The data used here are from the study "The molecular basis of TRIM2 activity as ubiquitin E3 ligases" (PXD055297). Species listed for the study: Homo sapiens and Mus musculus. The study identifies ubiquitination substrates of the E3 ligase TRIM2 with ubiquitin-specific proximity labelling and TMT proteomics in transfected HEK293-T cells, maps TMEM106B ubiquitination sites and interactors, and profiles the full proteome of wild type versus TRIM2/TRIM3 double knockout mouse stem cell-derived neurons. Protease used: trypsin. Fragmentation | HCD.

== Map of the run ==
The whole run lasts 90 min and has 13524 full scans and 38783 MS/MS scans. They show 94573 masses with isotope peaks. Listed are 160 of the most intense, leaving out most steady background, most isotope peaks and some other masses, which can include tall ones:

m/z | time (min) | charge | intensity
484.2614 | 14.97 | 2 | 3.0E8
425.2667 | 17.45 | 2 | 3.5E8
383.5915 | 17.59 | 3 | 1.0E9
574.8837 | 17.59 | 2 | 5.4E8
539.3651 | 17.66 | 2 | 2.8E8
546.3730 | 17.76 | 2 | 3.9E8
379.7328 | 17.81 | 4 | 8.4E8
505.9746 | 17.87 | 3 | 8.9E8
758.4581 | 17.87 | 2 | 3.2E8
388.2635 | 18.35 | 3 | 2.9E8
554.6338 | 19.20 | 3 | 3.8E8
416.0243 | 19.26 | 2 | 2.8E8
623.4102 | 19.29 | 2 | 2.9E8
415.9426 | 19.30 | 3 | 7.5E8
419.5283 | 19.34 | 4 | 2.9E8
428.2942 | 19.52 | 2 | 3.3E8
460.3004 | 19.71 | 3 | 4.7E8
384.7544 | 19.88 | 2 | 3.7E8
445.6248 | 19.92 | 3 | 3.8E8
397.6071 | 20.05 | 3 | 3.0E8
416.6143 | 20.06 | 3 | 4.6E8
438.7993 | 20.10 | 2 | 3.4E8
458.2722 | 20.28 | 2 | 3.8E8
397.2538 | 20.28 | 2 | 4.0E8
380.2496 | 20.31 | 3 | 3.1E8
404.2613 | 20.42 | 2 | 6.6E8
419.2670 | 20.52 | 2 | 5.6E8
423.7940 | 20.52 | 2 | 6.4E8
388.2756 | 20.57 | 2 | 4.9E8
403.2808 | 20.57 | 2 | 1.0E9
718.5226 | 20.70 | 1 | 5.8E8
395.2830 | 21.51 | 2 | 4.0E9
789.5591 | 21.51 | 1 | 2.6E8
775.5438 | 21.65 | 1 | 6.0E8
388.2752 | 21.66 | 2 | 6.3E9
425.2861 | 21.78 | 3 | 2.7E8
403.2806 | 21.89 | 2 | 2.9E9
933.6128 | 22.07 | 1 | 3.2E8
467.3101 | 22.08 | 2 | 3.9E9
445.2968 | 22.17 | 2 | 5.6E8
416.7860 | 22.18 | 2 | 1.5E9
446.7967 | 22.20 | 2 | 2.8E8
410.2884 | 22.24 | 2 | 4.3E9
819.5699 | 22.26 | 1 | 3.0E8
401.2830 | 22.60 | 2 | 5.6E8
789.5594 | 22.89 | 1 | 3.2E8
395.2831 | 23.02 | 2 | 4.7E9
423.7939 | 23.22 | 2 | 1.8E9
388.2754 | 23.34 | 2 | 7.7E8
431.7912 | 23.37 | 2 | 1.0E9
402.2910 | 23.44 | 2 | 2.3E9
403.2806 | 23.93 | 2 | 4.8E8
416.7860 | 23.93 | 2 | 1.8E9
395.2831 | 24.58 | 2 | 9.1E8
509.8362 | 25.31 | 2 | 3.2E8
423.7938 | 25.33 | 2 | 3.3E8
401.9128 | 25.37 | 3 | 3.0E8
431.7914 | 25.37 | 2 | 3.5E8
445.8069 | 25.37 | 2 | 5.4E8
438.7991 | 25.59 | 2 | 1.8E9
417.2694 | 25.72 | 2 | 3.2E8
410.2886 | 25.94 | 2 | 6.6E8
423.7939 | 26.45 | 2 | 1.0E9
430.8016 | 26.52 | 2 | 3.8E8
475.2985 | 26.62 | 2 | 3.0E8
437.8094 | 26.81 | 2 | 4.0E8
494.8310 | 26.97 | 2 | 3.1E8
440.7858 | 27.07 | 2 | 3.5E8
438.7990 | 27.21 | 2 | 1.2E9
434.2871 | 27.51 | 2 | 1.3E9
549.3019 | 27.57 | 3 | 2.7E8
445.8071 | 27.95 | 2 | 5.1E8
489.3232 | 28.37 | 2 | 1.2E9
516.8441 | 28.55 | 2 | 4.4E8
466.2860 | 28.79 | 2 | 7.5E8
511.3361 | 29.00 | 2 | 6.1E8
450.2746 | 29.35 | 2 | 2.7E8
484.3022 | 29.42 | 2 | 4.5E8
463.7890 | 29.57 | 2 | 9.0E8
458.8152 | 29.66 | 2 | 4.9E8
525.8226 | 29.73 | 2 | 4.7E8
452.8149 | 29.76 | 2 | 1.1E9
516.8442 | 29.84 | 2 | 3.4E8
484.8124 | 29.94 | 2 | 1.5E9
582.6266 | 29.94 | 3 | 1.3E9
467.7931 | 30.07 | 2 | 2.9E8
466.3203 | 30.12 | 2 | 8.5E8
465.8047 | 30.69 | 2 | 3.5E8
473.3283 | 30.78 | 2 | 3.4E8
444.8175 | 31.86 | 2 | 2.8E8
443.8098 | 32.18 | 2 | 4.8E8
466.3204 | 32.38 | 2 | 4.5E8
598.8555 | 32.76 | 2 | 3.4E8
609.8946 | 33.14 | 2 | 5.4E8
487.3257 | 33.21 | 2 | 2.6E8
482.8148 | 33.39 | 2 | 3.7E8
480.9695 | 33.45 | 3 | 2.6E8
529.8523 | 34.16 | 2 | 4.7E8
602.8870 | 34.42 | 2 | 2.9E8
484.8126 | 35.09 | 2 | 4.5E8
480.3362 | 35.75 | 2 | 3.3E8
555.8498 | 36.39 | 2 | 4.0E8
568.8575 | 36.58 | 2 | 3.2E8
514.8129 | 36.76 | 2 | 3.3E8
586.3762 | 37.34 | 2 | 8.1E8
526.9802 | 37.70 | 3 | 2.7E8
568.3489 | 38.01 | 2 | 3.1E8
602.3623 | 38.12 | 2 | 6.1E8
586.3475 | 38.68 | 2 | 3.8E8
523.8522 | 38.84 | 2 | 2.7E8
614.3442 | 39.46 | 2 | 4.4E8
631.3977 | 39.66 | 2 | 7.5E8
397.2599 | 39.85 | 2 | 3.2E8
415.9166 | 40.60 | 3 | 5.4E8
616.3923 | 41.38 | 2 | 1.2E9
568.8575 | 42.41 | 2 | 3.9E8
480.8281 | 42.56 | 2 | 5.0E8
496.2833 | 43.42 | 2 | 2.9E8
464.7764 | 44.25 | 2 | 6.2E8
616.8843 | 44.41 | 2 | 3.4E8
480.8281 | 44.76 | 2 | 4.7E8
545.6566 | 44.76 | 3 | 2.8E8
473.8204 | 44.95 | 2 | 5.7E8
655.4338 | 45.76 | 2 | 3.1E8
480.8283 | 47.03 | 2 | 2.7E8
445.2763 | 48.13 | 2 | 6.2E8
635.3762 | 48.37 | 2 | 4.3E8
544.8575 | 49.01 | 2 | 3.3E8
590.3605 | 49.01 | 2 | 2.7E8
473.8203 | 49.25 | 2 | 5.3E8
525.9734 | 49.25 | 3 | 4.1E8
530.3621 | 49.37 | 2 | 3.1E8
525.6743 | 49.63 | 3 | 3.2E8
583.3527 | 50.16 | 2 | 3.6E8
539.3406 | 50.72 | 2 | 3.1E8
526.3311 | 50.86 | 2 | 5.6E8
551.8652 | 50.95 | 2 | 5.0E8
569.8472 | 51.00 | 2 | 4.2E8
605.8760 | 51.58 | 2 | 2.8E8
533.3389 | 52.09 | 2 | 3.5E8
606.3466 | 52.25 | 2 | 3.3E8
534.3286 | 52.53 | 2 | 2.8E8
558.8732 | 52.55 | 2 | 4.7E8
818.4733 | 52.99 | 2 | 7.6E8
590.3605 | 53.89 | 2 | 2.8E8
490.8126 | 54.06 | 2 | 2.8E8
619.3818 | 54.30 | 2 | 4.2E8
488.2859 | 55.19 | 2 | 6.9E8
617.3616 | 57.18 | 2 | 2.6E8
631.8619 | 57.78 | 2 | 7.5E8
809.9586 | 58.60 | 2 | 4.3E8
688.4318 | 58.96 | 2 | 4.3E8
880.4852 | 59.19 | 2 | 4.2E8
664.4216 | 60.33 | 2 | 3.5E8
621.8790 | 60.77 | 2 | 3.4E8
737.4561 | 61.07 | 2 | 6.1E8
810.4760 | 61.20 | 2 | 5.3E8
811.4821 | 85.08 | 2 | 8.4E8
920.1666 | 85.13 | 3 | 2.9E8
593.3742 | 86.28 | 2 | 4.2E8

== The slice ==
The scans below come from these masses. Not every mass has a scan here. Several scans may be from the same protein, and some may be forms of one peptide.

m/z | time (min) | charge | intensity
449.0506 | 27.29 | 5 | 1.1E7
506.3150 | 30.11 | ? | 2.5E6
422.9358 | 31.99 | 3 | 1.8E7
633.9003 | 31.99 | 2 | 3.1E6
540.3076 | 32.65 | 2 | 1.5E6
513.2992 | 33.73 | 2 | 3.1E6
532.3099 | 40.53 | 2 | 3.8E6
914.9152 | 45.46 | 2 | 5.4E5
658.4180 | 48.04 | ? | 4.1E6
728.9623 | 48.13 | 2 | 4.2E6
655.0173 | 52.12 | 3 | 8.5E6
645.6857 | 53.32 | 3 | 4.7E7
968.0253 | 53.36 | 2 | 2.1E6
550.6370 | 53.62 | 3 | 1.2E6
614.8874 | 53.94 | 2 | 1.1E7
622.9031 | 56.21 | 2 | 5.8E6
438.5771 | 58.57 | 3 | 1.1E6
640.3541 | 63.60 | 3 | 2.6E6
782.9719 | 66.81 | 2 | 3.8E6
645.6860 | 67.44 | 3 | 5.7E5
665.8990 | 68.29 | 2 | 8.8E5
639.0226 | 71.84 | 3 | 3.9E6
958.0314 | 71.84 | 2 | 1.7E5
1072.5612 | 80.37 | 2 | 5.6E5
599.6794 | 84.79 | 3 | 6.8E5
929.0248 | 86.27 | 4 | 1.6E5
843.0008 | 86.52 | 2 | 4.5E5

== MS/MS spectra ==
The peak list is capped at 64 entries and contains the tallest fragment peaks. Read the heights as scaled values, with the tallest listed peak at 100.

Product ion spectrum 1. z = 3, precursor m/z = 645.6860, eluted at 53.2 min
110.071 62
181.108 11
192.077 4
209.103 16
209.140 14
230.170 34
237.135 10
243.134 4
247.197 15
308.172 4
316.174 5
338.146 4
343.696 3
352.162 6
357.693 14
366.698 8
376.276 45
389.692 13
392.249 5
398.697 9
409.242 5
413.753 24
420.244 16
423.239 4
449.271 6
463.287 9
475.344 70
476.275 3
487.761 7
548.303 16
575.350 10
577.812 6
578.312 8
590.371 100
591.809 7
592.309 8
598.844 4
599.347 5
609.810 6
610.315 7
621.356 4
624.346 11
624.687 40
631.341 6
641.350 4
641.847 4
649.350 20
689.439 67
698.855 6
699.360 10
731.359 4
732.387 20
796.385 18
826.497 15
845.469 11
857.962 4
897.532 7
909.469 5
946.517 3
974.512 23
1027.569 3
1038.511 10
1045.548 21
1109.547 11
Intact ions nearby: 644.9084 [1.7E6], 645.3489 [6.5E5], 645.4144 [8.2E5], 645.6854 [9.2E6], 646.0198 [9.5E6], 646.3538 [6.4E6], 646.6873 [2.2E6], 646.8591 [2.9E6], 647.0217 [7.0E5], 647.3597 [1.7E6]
ID: (tmt)-W(kyn)QTM(ox)IEAHVDVK(tmt)
Posterior probability: 0.90
Protein: Small ribosomal subunit protein eS1 (Rps3a, P97351)
Labelled peaks: 110.07 immonium H, 181.11 int. AH-CO, 209.10 int. AH, 209.14 int. HV-CO, 230.17 tag ion, 237.14 int. HV, 243.13 int. IE, 308.17 int. AHV, 338.15 int. EAH, 352.16 int. HVD, 376.28 y1, 392.25 a1, 413.75 y5++, 420.24 b1, 449.27 y6++, 475.34 y2, 548.30 b2, 590.37 y3, 621.36 a3, 631.34 b3-H2O, 649.35 b3, 689.44 y4, 732.39 b4-CH4SO, 796.39 b4, 826.50 y5, 845.47 b5-CH4SO, 897.53 y6, 909.47 b5, 974.51 b6-CH4SO, 1038.51 b6, 1045.55 b7-CH4SO, 1109.55 b7

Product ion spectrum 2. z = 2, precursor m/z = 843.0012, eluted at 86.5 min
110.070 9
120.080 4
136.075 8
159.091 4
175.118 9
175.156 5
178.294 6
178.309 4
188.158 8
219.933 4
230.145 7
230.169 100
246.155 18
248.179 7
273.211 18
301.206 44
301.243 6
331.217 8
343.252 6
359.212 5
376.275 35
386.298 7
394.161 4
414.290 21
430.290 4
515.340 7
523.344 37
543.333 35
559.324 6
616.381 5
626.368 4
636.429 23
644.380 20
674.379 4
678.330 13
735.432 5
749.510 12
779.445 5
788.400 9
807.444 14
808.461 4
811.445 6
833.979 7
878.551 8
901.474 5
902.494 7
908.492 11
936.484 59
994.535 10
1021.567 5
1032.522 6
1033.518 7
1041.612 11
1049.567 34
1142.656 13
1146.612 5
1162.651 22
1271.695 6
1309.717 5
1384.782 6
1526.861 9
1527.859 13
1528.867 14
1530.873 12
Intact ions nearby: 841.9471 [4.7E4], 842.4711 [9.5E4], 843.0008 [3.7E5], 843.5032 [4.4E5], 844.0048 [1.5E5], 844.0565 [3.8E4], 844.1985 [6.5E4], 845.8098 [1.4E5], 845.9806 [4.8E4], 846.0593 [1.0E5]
ID: (tmt)-ALETYEIIFK(tmt)
Posterior probability: 0.99
Protein: Protein DOP1A (Dop1a, Q8BL99) (or a close relative)
Labelled peaks: 120.08 immonium F, 136.08 immonium Y, 230.17 tag ion, 273.21 a1, 301.21 b1, 376.28 y1, 386.30 a2, 394.16 int. ETY, 414.29 b2, 515.34 a3, 523.34 y2, 543.33 b3, 616.38 a4, 626.37 b4-H2O, 636.43 y3, 644.38 b4, 749.51 y4, 779.45 a5, 807.44 b5, 878.55 y5, 908.49 a6, 936.48 b6, 1021.57 a7, 1041.61 y6, 1049.57 b7, 1142.66 y7, 1162.65 b8, 1271.70 y8, 1309.72 b9, 1384.78 y9

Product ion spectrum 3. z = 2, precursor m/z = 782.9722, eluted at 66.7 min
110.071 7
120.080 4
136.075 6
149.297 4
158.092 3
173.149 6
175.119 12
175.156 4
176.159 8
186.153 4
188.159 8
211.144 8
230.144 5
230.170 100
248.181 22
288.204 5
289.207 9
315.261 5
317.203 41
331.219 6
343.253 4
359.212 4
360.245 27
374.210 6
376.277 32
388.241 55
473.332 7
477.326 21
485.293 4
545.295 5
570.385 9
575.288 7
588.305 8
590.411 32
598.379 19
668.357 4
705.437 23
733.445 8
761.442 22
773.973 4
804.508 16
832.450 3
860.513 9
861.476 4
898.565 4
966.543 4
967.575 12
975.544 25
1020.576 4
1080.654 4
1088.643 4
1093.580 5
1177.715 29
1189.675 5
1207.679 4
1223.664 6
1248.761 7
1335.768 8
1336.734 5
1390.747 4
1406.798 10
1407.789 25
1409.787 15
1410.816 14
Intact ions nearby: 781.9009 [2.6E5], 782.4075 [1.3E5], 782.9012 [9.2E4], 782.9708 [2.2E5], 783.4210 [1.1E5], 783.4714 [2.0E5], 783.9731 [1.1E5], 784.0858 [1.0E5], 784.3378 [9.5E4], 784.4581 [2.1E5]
ID: (tmt)-SAPLYVDITK(tmt)
Posterior probability: 0.99
Protein: DNA-directed RNA polymerase II subunit RPB2 (Polr2b, Q8CFI7)
Labelled peaks: 136.08 immonium Y, 211.14 int. PL, 230.17 tag ion, 289.21 a1, 317.20 b1, 360.25 a2, 374.21 int. PLY, 376.28 y1, 388.24 b2, 477.33 y2, 485.29 b3, 570.39 a4, 588.31 int. PLYVD, 590.41 y3, 598.38 b4, 705.44 y4, 733.45 a5, 761.44 b5, 773.97 parent-H2O++, 804.51 y5, 860.51 b6, 967.58 y6, 975.54 b7, 1080.65 y7, 1177.72 y8, 1189.68 b9

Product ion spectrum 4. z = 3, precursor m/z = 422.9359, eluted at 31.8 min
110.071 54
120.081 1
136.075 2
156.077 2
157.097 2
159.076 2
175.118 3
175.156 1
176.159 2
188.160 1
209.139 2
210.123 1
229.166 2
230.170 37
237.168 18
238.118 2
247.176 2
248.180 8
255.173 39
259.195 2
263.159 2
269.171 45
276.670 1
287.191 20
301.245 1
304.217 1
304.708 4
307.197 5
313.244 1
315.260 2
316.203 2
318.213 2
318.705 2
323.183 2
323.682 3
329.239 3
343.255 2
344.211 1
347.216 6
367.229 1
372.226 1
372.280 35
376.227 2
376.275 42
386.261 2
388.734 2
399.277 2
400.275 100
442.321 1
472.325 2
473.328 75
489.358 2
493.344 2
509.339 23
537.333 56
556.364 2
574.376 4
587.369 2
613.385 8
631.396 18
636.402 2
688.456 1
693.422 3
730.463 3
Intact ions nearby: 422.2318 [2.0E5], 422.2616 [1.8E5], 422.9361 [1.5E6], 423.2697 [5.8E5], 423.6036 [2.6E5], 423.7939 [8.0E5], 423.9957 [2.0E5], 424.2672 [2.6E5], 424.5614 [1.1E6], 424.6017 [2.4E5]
ID: (tmt)-GLHVGTPK(tmt)
Posterior probability: 0.99
Protein: AP-3 complex subunit beta-2 (Ap3b2, Q9JME5)
Labelled peaks: 110.07 immonium H, 157.10 int. VG, 159.08 int. GT, 230.17 tag ion, 237.17 y2++, 259.20 a1, 269.17 b3++, 287.19 b1, 307.20 y4-H2O++, 316.20 y4++, 318.71 b4++, 347.22 b5++, 372.28 a2, 376.28 y1, 388.73 b6-H2O++, 400.28 b2, 473.33 y2, 509.34 a3, 537.33 b3, 556.36 y3-H2O, 574.38 y3, 613.39 y4-H2O, 631.40 y4, 636.40 b4, 693.42 b5, 730.46 y5

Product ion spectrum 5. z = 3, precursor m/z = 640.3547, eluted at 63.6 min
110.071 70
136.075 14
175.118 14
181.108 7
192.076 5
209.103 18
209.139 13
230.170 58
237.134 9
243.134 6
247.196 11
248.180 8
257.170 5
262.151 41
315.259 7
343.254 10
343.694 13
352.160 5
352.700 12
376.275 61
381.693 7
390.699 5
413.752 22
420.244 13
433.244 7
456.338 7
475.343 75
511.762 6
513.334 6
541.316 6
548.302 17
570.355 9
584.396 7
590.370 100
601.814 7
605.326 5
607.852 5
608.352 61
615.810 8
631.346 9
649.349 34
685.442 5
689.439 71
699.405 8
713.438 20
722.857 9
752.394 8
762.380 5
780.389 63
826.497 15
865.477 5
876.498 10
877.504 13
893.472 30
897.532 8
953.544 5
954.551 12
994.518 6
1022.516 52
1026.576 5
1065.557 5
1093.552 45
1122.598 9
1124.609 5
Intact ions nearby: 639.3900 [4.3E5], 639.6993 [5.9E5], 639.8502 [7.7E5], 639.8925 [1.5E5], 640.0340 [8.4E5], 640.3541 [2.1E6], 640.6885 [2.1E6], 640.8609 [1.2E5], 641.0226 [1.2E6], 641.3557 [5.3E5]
Compared with scan 1, the neutral mass is about 15.99 Da lighter. Shared peaks include scan 1's b3, y1, y2, y3, y4, y5, y5++ and y6. Shifted by that mass: that scan's b4 to 780.39, b5 to 893.47, b6 to 1022.52, b7 to 1093.55.
ID: (tmt)-W(kyn)QTMIEAHVDVK(tmt)
Posterior probability: 0.90
Protein: Small ribosomal subunit protein eS1 (Rps3a, P97351)
Labelled peaks: 110.07 immonium H, 181.11 int. AH-CO, 209.10 int. AH, 209.14 int. HV-CO, 230.17 tag ion, 237.13 int. HV, 243.13 int. IE, 352.16 int. HVD, 376.28 y1, 413.75 y5++, 420.24 b1, 475.34 y2, 548.30 b2, 590.37 y3, 615.81 b8++, 649.35 b3, 689.44 y4, 722.86 b10++, 752.39 a4, 762.38 b4-H2O, 780.39 b4, 826.50 y5, 865.48 a5, 893.47 b5, 897.53 y6, 994.52 a6, 1022.52 b6, 1026.58 y7, 1065.56 a7, 1093.55 b7

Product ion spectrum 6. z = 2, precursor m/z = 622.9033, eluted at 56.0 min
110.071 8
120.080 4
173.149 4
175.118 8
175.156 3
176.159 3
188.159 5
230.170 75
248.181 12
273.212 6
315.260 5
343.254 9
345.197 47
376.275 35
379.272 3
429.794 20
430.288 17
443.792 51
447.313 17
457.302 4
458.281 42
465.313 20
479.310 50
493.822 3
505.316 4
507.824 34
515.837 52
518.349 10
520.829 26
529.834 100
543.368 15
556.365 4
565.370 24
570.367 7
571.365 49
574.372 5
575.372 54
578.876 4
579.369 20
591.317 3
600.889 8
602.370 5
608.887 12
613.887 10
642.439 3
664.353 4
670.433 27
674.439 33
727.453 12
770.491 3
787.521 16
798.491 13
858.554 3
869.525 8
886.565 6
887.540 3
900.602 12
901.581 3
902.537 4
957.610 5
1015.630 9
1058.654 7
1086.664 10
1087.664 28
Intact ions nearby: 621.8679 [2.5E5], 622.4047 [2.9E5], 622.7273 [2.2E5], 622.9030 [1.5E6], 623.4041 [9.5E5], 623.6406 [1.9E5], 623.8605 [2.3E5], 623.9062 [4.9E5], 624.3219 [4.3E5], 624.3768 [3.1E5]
ID: (tmt)-DLLVGAAK(tmt)
Posterior probability: 0.99
Protein: Chromodomain-helicase-DNA-binding protein 7 (Chd7, A2AJK6)
Labelled peaks: 230.17 tag ion, 345.20 b1, 376.28 y1, 430.29 a2, 447.31 y2, 458.28 b2, 518.35 y3, 543.37 a3, 571.37 b3, 575.37 y4, 642.44 a4, 670.43 b4, 674.44 y5, 727.45 b5, 770.49 y6-NH3, 787.52 y6, 798.49 b6, 869.53 b7, 900.60 y7

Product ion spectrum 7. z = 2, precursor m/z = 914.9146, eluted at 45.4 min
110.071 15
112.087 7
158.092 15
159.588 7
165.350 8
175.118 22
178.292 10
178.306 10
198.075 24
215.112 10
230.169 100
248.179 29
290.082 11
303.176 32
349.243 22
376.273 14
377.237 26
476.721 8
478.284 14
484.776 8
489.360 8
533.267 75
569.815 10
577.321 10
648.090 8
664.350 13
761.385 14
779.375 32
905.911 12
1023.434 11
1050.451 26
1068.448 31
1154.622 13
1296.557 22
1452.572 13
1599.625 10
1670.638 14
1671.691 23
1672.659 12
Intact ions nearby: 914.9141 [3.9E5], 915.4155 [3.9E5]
ID: (tmt)-FTGEDC(cam)ELDTEAGR
Posterior probability: 0.99
Protein: a variant or close relative of Cadherin EGF LAG seven-pass G-type receptor 3 (Celsr3, Q91ZI0)
Labelled peaks: 112.09 immonium R-NH3, 158.09 y1-NH3, 175.12 y1, 215.11 y2-NH3, 230.17 tag ion, 290.08 int. C(cam)E, 303.18 y3, 349.24 a1, 377.24 b1, 478.28 b2, 533.27 y5, 664.35 b4, 779.38 b5, 905.91 parent-H2O++, 1050.45 y9, 1068.45 b7, 1296.56 b9, 1452.57 y13

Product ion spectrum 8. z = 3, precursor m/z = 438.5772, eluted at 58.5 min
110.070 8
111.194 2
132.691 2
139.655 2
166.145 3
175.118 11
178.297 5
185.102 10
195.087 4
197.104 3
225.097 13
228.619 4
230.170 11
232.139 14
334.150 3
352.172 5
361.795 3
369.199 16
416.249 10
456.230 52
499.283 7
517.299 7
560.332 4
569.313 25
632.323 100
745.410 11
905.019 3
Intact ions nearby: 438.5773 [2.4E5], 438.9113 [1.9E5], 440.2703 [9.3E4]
ID: (tmt)-WTDILSHGR
Posterior probability: 0.99
Protein: Chromodomain-helicase-DNA-binding protein 7 (Chd7, A2AJK6)
Labelled peaks: 110.07 immonium H, 175.12 y1, 185.10 y3++, 195.09 int. HG, 197.10 int. SH-CO, 225.10 int. SH, 228.62 y4++, 230.17 tag ion, 232.14 y2, 352.17 y3-NH3, 369.20 y3, 416.25 b1, 456.23 y4, 499.28 b2-H2O, 517.30 b2, 569.31 y5, 632.32 b3, 745.41 b4

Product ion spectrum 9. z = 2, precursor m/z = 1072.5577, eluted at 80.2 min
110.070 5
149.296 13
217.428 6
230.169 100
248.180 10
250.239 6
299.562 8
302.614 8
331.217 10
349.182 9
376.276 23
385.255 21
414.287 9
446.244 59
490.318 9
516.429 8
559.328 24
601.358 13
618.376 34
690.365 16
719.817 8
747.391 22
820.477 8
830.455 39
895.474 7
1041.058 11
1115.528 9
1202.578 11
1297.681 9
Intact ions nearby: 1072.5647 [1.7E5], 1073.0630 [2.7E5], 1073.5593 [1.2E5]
ID: (tmt)-TDLMGFGYSLPDQNK(tmt)
Posterior probability: 0.99
Protein: Roundabout homolog 2 (Robo2, Q7TPD3)
Labelled peaks: 230.17 tag ion, 331.22 b1, 376.28 y1, 446.24 b2, 490.32 y2, 559.33 b3, 618.38 y3, 690.37 b4, 747.39 b5, 830.46 y5

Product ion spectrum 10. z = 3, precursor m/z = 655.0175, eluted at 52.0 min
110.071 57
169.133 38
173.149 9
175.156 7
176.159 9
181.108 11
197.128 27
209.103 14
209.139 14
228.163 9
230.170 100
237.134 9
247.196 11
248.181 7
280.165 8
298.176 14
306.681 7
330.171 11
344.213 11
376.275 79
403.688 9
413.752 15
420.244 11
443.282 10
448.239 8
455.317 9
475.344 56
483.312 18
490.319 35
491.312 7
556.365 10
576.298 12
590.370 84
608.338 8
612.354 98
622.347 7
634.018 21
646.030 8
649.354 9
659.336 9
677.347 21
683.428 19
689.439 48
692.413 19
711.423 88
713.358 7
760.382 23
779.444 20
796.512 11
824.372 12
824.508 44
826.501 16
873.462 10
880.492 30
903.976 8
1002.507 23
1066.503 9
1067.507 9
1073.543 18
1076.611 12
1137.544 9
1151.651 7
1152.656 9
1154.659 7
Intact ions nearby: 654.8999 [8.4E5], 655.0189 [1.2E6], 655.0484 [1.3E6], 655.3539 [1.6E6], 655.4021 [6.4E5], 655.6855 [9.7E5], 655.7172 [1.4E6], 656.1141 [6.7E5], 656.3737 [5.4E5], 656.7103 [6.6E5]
Against scan 1, this peptide measures about 27.99 Da heavier. The peaks in common include that scan's y1, y2, y3, y4, y5 and y5++. Moved by the same mass: scan 1's b1 to 448.24, b2 to 576.30, b3 to 677.35, b6 to 1066.50, b7 to 1137.54.
ID: (tmt)-W(diox)QTM(ox)IEAHVDVK(tmt)
Posterior probability: 0.90
Protein: Small ribosomal subunit protein eS1 (Rps3a, P97351)
Labelled peaks: 110.07 immonium H, 230.17 tag ion, 376.28 y1, 413.75 y5++, 420.24 a1, 448.24 b1, 475.34 y2, 576.30 b2, 590.37 y3, 659.34 b3-H2O, 677.35 b3, 689.44 y4, 760.38 b4-CH4SO, 826.50 y5, 873.46 b5-CH4SO, 1002.51 b6-CH4SO, 1066.50 b6, 1067.51 b6 13C, 1073.54 b7-CH4SO, 1137.54 b7

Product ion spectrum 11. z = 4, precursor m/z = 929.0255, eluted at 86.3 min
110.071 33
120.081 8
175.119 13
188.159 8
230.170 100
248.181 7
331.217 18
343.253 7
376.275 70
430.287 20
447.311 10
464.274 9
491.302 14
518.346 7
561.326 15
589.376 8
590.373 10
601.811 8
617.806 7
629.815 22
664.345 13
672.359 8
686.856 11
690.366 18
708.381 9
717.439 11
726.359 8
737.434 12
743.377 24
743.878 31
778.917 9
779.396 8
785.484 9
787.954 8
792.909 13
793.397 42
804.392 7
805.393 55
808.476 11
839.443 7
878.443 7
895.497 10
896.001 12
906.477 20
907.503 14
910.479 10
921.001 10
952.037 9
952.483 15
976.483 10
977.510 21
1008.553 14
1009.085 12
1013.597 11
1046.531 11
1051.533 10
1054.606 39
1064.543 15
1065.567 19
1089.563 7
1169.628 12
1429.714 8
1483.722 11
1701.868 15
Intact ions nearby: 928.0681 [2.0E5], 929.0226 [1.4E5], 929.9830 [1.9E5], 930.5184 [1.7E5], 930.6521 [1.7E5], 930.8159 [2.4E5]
ID: (tmt)-AYAEELASHGLNVILISQEEEK(tmt)LQAAAK(tmt)
Posterior probability: 0.99
Protein: Inactive hydroxysteroid dehydrogenase-like protein 1 (Hsdl1, Q8BTX9)
Labelled peaks: 110.07 immonium H, 230.17 tag ion, 376.28 y1, 430.29 y2-NH3, 447.31 y2, 464.27 b2, 518.35 y3, 589.38 y4, 629.82 b10++, 664.35 b4, 717.44 y5, 743.38 b12++, 743.88 b12++ 13C, 787.95 y10++, 792.91 b13++, 793.40 b5, 895.50 y12++, 896.00 y12++ 13C, 906.48 b6, 952.04 y13++, 977.51 b7, 1046.53 b8-H2O, 1064.54 b8

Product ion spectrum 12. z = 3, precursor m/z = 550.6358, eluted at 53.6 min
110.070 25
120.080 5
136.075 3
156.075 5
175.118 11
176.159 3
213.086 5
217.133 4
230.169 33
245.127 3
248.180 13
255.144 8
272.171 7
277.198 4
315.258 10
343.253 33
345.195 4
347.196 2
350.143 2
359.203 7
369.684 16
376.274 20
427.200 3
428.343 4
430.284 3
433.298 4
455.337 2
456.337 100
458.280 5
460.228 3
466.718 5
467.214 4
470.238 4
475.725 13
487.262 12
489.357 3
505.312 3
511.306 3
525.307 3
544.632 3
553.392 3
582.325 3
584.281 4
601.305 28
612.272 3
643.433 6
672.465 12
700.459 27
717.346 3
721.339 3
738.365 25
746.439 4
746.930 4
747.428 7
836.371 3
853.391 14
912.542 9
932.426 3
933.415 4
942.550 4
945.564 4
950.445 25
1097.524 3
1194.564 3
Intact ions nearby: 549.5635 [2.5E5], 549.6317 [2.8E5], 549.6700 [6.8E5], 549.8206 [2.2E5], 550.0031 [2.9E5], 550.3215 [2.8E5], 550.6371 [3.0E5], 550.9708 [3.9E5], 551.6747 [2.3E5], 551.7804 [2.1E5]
ID: (tmt)-IIPFPDHNQSPR
Posterior probability: 0.99
Protein: DNA-directed RNA polymerase II subunit RPB2 (Polr2b, Q8CFI7)
Labelled peaks: 110.07 immonium H, 120.08 immonium F, 175.12 y1, 213.09 int. PD, 217.13 int. PF-CO, 230.17 tag ion, 245.13 int. PF, 255.14 y2-NH3, 272.17 y2, 315.26 a1, 343.25 b1, 359.20 y3, 369.68 y6++, 427.20 y7++, 428.34 a2, 456.34 b2, 466.72 y8-H2O++, 467.21 y8-NH3++, 470.24 y4-NH3, 475.73 y8++, 487.26 y4, 525.31 b7++, 544.63 parent-H2O+++, 553.39 b3, 582.33 b8++, 584.28 y5-NH3, 601.31 y5, 672.47 a4, 700.46 b4, 721.34 y6-NH3, 738.37 y6, 836.37 y7-NH3, 853.39 y7, 912.54 b6, 932.43 y8-H2O, 933.42 y8-NH3, 950.45 y8, 1097.52 y9, 1194.56 y10

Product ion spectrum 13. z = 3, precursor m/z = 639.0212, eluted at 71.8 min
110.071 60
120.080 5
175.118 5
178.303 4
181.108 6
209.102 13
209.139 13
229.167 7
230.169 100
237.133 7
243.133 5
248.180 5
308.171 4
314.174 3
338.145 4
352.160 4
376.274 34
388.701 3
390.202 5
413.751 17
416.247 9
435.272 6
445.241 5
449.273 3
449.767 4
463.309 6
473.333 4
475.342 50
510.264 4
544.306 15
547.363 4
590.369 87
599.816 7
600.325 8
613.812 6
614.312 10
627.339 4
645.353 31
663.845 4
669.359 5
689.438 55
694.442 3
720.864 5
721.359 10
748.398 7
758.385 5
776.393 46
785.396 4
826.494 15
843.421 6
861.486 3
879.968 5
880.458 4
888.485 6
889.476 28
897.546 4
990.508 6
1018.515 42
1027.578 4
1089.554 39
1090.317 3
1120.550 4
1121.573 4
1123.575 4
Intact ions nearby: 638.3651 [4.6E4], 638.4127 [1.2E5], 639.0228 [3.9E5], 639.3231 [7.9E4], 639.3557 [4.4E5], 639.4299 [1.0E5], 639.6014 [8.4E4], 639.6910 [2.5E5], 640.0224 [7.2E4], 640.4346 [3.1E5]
Compared with scan 5, this peptide measures about 4.00 Da lighter. The peaks in common include that scan's y1, y2, y3, y4, y5 and y5++. Moved by the same mass: scan 5's b1 to 416.25, b2 to 544.31, b3 to 645.35, b4 to 776.39, b5 to 889.48.
ID: (tmt)-WQTMIEAHVDVK(tmt)
Posterior probability: 0.99
Protein: Small ribosomal subunit protein eS1 (Rps3a, P97351)
Labelled peaks: 110.07 immonium H, 181.11 int. AH-CO, 209.10 int. AH, 209.14 int. HV-CO, 230.17 tag ion, 237.13 int. HV, 243.13 int. IE, 308.17 int. AHV, 338.15 int. EAH, 352.16 int. HVD, 376.27 y1, 413.75 y5++, 416.25 b1, 449.27 y6++, 475.34 y2, 544.31 b2, 590.37 y3, 613.81 b8++, 627.34 b3-H2O, 645.35 b3, 689.44 y4, 720.86 b10++, 748.40 a4, 758.39 b4-H2O, 776.39 b4, 826.49 y5, 861.49 a5, 889.48 b5, 1018.52 b6, 1089.55 b7

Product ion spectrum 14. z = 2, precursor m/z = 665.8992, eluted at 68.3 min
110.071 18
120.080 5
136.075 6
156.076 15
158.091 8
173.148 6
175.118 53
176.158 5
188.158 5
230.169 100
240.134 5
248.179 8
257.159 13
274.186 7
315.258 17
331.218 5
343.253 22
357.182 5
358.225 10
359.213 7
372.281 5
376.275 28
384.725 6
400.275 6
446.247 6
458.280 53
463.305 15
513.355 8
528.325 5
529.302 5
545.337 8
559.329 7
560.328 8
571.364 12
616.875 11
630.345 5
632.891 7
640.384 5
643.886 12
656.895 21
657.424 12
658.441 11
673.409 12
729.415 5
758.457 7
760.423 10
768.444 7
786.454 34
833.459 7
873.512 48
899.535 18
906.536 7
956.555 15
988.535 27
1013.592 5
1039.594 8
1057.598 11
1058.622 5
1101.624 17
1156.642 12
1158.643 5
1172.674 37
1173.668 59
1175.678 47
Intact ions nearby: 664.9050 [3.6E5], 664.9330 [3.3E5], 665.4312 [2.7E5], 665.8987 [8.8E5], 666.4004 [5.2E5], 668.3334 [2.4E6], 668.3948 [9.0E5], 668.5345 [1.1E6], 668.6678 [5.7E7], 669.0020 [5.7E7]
ID: (tmt)-LDLSQLGTVR
Posterior probability: 0.99
Protein: MKIAA0297 protein (Tecpr2, Q6ZQE1)
Labelled peaks: 158.09 y1-NH3, 175.12 y1, 230.17 tag ion, 257.16 y2-NH3, 274.19 y2, 315.26 a1, 343.25 b1, 458.28 b2, 545.34 y5, 571.36 b3, 640.38 b4-H2O, 656.90 parent-H2O++, 758.46 a5, 760.42 y7, 768.44 b5-H2O, 786.45 b5, 873.51 y8, 899.54 b6, 956.56 b7, 988.54 y9, 1039.59 b8-H2O, 1057.60 b8

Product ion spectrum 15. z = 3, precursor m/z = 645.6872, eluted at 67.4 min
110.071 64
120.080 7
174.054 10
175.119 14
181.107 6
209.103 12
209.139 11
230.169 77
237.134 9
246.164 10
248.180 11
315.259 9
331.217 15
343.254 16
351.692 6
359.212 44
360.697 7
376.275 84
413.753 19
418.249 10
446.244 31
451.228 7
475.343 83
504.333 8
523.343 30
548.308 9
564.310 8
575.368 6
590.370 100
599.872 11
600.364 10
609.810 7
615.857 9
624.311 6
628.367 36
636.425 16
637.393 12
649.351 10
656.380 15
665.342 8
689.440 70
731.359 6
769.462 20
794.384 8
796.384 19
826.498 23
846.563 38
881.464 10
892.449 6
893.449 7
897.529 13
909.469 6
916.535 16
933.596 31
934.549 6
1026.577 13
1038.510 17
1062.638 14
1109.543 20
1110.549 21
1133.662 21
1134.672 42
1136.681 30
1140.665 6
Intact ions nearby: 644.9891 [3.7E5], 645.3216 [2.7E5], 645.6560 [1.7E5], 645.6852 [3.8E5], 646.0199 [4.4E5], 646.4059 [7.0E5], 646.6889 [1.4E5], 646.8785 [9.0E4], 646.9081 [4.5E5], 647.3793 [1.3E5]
Same precursor as scan 1, but 14 min later. Recurring here: that scan's b7, y1, y2, y3, y4, y5, y5++ and y6.
ID: (tmt)-W(kyn)QTM(ox)IEAHVDVK(tmt)
Posterior probability: 0.85
Protein: Small ribosomal subunit protein eS1 (Rps3a, P97351)
Labelled peaks: 110.07 immonium H, 181.11 int. AH-CO, 209.10 int. AH, 209.14 int. HV-CO, 230.17 tag ion, 237.13 int. HV, 376.28 y1, 413.75 y5++, 451.23 int. IEAH, 475.34 y2, 590.37 y3, 649.35 b3, 689.44 y4, 796.38 b4, 826.50 y5, 892.45 b5-NH3, 893.45 b5-NH3 13C, 897.53 y6, 909.47 b5, 1026.58 y7, 1038.51 b6, 1109.54 b7, 1110.55 b7 13C

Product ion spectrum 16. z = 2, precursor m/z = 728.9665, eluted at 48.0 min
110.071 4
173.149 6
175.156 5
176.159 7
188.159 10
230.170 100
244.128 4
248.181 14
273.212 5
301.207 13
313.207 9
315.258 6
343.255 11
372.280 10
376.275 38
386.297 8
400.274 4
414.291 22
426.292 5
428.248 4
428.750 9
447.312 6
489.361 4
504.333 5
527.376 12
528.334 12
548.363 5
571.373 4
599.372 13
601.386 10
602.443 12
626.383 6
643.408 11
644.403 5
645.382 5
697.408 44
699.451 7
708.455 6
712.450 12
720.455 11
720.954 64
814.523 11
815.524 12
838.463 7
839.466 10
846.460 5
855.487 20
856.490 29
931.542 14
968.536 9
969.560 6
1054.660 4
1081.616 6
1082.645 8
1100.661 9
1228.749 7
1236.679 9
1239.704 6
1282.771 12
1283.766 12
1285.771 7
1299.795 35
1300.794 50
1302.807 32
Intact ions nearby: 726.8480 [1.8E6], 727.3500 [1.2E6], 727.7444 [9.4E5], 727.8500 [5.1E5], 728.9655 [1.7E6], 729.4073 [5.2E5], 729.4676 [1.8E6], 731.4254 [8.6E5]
ID: (tmt)-LGSRPDLIK(tmt)
Posterior probability: 0.98
Protein: Inactive hydroxysteroid dehydrogenase-like protein 1 (Hsdl1, Q8BTX9)
Labelled peaks: 230.17 tag ion, 315.26 a1, 343.26 b1, 372.28 a2, 376.28 y1, 400.27 b2, 428.25 b6++, 489.36 y2, 602.44 y3, 626.38 b4-NH3, 643.41 b4, 720.46 parent-NH3++, 814.52 y5, 815.52 y5 13C, 838.46 b6-NH3, 855.49 b6

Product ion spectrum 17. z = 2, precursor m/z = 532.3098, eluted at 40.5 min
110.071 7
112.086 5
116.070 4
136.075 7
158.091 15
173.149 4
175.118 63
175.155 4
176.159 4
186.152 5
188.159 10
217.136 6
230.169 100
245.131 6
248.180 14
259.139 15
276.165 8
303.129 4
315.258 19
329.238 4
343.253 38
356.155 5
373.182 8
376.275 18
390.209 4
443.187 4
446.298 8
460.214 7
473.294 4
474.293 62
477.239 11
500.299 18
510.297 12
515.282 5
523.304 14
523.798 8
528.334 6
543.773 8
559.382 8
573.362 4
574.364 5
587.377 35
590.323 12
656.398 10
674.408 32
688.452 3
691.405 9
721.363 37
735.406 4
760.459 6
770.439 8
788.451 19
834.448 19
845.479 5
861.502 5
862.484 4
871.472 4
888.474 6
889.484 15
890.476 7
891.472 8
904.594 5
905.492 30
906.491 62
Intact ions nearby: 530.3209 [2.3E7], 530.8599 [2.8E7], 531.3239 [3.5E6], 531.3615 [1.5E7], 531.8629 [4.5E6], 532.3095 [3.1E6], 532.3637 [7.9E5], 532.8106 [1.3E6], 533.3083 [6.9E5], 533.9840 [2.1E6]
ID: (tmt)-LMISNTR
Posterior probability: 0.99
Protein: Roundabout homolog 2 (Robo2, Q7TPD3)
Labelled peaks: 112.09 immonium R-NH3, 158.09 y1-NH3, 175.12 y1, 217.14 int. MI-CO, 230.17 tag ion, 245.13 int. MI, 259.14 y2-NH3, 276.17 y2, 303.13 int. SNT, 315.26 a1, 343.25 b1, 373.18 y3-NH3, 390.21 y3, 446.30 a2, 460.21 y4-NH3, 474.29 b2, 477.24 y4, 523.30 parent-H2O++, 523.80 parent-NH3++, 559.38 a3, 587.38 b3, 590.32 y5, 656.40 b4-H2O, 674.41 b4, 721.36 y6, 760.46 a5, 770.44 b5-H2O, 788.45 b5

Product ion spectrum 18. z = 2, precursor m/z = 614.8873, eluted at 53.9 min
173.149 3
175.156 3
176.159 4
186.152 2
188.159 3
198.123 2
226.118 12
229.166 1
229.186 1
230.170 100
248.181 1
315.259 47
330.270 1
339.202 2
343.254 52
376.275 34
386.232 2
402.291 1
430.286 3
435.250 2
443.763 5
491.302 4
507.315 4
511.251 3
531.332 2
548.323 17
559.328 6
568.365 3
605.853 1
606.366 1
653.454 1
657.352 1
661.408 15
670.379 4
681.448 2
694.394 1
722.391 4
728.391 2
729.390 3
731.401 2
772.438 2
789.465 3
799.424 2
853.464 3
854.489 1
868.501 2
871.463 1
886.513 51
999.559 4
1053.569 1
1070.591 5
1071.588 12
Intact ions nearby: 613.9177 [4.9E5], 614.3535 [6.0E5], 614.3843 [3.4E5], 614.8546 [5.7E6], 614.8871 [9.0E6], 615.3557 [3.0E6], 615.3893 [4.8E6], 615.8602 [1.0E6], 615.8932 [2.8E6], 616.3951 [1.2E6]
ID: (tmt)-IPQIGDK(tmt)
Posterior probability: 0.99
Protein: DNA-directed RNA polymerase II subunit RPB2 (Polr2b, Q8CFI7)
Labelled peaks: 198.12 int. PQ-CO, 226.12 int. PQ, 230.17 tag ion, 315.26 a1, 339.20 int. PQI, 343.25 b1, 376.28 y1, 386.23 y5-H2O++, 435.25 y6-NH3++, 443.76 y6++, 491.30 y2, 511.25 int. PQIGD, 548.32 y3, 568.37 b3, 653.45 a4, 661.41 y4, 681.45 b4, 772.44 y5-NH3, 789.47 y5, 868.50 y6-H2O, 886.51 y6

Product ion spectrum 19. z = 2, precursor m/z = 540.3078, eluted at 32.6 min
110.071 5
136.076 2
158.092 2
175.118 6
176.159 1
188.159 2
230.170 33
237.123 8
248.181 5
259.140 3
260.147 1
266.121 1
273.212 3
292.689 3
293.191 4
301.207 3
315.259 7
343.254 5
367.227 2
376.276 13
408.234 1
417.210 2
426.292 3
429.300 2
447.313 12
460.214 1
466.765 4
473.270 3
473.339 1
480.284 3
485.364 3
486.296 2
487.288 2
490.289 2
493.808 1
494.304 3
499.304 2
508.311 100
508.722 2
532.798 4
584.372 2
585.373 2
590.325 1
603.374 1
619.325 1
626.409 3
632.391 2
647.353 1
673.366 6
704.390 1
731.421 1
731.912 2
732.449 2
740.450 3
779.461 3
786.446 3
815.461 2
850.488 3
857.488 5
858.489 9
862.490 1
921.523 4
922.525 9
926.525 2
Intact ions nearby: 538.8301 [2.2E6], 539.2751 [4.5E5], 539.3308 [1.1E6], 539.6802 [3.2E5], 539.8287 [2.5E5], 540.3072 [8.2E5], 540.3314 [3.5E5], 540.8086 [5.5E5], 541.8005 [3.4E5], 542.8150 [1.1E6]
Against scan 17, the neutral mass is about 16.00 Da heavier. The peaks in common include scan 17's b1, y1 and y5. Shifted by that mass: that scan's b2 to 490.29, b3 to 603.37.
ID: (tmt)-LM(ox)ISNTR
Posterior probability: 0.90
Protein: Roundabout homolog 2 (Robo2, Q7TPD3)
Labelled peaks: 158.09 y1-NH3, 175.12 y1, 230.17 tag ion, 259.14 y2-NH3, 315.26 a1, 343.25 b1, 426.29 b2-CH4SO, 460.21 y4-NH3, 490.29 b2, 508.31 parent-CH4SO++, 590.33 y5, 603.37 b3, 626.41 b4-CH4SO, 673.37 y6-CH4SO, 740.45 b5-CH4SO

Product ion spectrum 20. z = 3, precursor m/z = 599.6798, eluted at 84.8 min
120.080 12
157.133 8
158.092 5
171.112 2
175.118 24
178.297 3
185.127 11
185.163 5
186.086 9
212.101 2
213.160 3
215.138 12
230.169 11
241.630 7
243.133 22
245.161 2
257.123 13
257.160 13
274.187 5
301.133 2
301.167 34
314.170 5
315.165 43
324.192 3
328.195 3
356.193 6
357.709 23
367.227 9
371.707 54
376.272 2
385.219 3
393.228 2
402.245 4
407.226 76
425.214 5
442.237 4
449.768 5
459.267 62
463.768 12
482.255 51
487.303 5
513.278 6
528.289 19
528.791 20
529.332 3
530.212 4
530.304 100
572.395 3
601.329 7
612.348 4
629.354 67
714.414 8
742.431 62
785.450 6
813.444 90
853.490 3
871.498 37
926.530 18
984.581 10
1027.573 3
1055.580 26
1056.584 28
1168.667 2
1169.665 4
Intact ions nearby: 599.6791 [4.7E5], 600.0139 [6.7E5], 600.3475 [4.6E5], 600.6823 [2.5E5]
ID: (tmt)-HDFLALELVAGQVR
Posterior probability: 0.99
Protein: Cadherin EGF LAG seven-pass G-type receptor 3 (Celsr3, Q91ZI0)
Labelled peaks: 120.08 immonium F, 157.13 int. LA-CO, 158.09 y1-NH3, 171.11 int. VA, 175.12 y1, 185.13 int. LA, 185.16 int. LV-CO, 186.09 int. GQ, 213.16 int. LV, 215.14 int. LE-CO, 230.17 tag ion, 241.63 b2++, 243.13 int. LE, 257.12 int. AGQ, 257.16 y2-NH3, 274.19 y2, 314.17 int. ALE, 315.17 b3++, 356.19 int. VAGQ, 367.23 b1, 371.71 b4++, 385.22 y3-NH3, 402.25 y3, 407.23 b5++, 442.24 y4-NH3, 459.27 y4, 463.77 b6++, 482.26 b2, 513.28 y5-NH3, 528.29 b7++, 528.79 b7++ 13C, 530.30 y5, 601.33 a3, 612.35 y6-NH3, 785.45 a5, 813.44 b5, 853.49 y8-H2O, 871.50 y8, 926.53 b6, 984.58 y9, 1027.57 a7, 1055.58 b7, 1056.58 b7 13C

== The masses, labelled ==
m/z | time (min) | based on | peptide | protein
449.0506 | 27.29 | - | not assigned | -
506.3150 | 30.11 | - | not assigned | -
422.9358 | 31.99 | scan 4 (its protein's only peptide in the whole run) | (tmt)-GLHVGTPK(tmt) | Ap3b2 (rests on one peptide)
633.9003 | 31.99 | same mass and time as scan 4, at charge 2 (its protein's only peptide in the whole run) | (tmt)-GLHVGTPK(tmt) | Ap3b2 (rests on one peptide)
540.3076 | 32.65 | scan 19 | (tmt)-LM(ox)ISNTR | Robo2
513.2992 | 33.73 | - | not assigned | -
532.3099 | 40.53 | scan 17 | (tmt)-LMISNTR | Robo2
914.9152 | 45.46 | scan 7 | (tmt)-FTGEDC(cam)ELDTEAGR | a variant or close relative of Celsr3
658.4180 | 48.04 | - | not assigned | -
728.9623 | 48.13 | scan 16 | (tmt)-LGSRPDLIK(tmt) | Hsdl1
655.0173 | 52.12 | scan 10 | (tmt)-W(diox)QTM(ox)IEAHVDVK(tmt) | Rps3a
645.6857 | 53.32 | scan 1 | (tmt)-W(kyn)QTM(ox)IEAHVDVK(tmt) | Rps3a
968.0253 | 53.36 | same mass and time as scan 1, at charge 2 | (tmt)-W(kyn)QTM(ox)IEAHVDVK(tmt) | Rps3a
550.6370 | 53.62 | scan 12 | (tmt)-IIPFPDHNQSPR | Polr2b
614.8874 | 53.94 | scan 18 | (tmt)-IPQIGDK(tmt) | Polr2b
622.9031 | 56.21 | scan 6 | (tmt)-DLLVGAAK(tmt) | Chd7
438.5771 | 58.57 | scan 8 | (tmt)-WTDILSHGR | Chd7
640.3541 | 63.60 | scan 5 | (tmt)-W(kyn)QTMIEAHVDVK(tmt) | Rps3a
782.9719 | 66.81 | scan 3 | (tmt)-SAPLYVDITK(tmt) | Polr2b
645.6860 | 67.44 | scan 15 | (tmt)-W(kyn)QTM(ox)IEAHVDVK(tmt) | Rps3a
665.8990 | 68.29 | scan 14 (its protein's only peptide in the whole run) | (tmt)-LDLSQLGTVR | Tecpr2 (rests on one peptide)
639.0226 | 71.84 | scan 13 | (tmt)-WQTMIEAHVDVK(tmt) | Rps3a
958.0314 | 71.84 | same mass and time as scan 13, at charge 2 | (tmt)-WQTMIEAHVDVK(tmt) | Rps3a
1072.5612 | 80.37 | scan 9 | (tmt)-TDLMGFGYSLPDQNK(tmt) | Robo2
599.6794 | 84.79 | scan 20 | (tmt)-HDFLALELVAGQVR | Celsr3
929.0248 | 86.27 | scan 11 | (tmt)-AYAEELASHGLNVILISQEEEK(tmt)LQAAAK(tmt) | Hsdl1
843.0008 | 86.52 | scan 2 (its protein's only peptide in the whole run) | (tmt)-ALETYEIIFK(tmt) | Dop1a (or a close relative) (rests on one peptide)

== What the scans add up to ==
- Scans 3, 12 and 18: 3 peptides of DNA-directed RNA polymerase II subunit RPB2 (Polr2b, Q8CFI7). These scans cover residues 121-130, 710-721 and 928-934 of its 1174 residues.
- Scans 6 and 8: 2 peptides of Chromodomain-helicase-DNA-binding protein 7 (Chd7, A2AJK6). These scans cover residues 1611-1619 and 2089-2096 of its 2986 residues.
- Scans 7 and 20: 2 peptides of Cadherin EGF LAG seven-pass G-type receptor 3 (Celsr3, Q91ZI0) or of its close relatives.
- Scans 9, 17 and 19: 2 peptides of Roundabout homolog 2 (Robo2, Q7TPD3). These scans cover residues 188-194 and 1032-1046 of its 1470 residues.
- Scans 11 and 16: 2 peptides of Inactive hydroxysteroid dehydrogenase-like protein 1 (Hsdl1, Q8BTX9). These scans cover residues 56-64 and 82-109 of its 330 residues.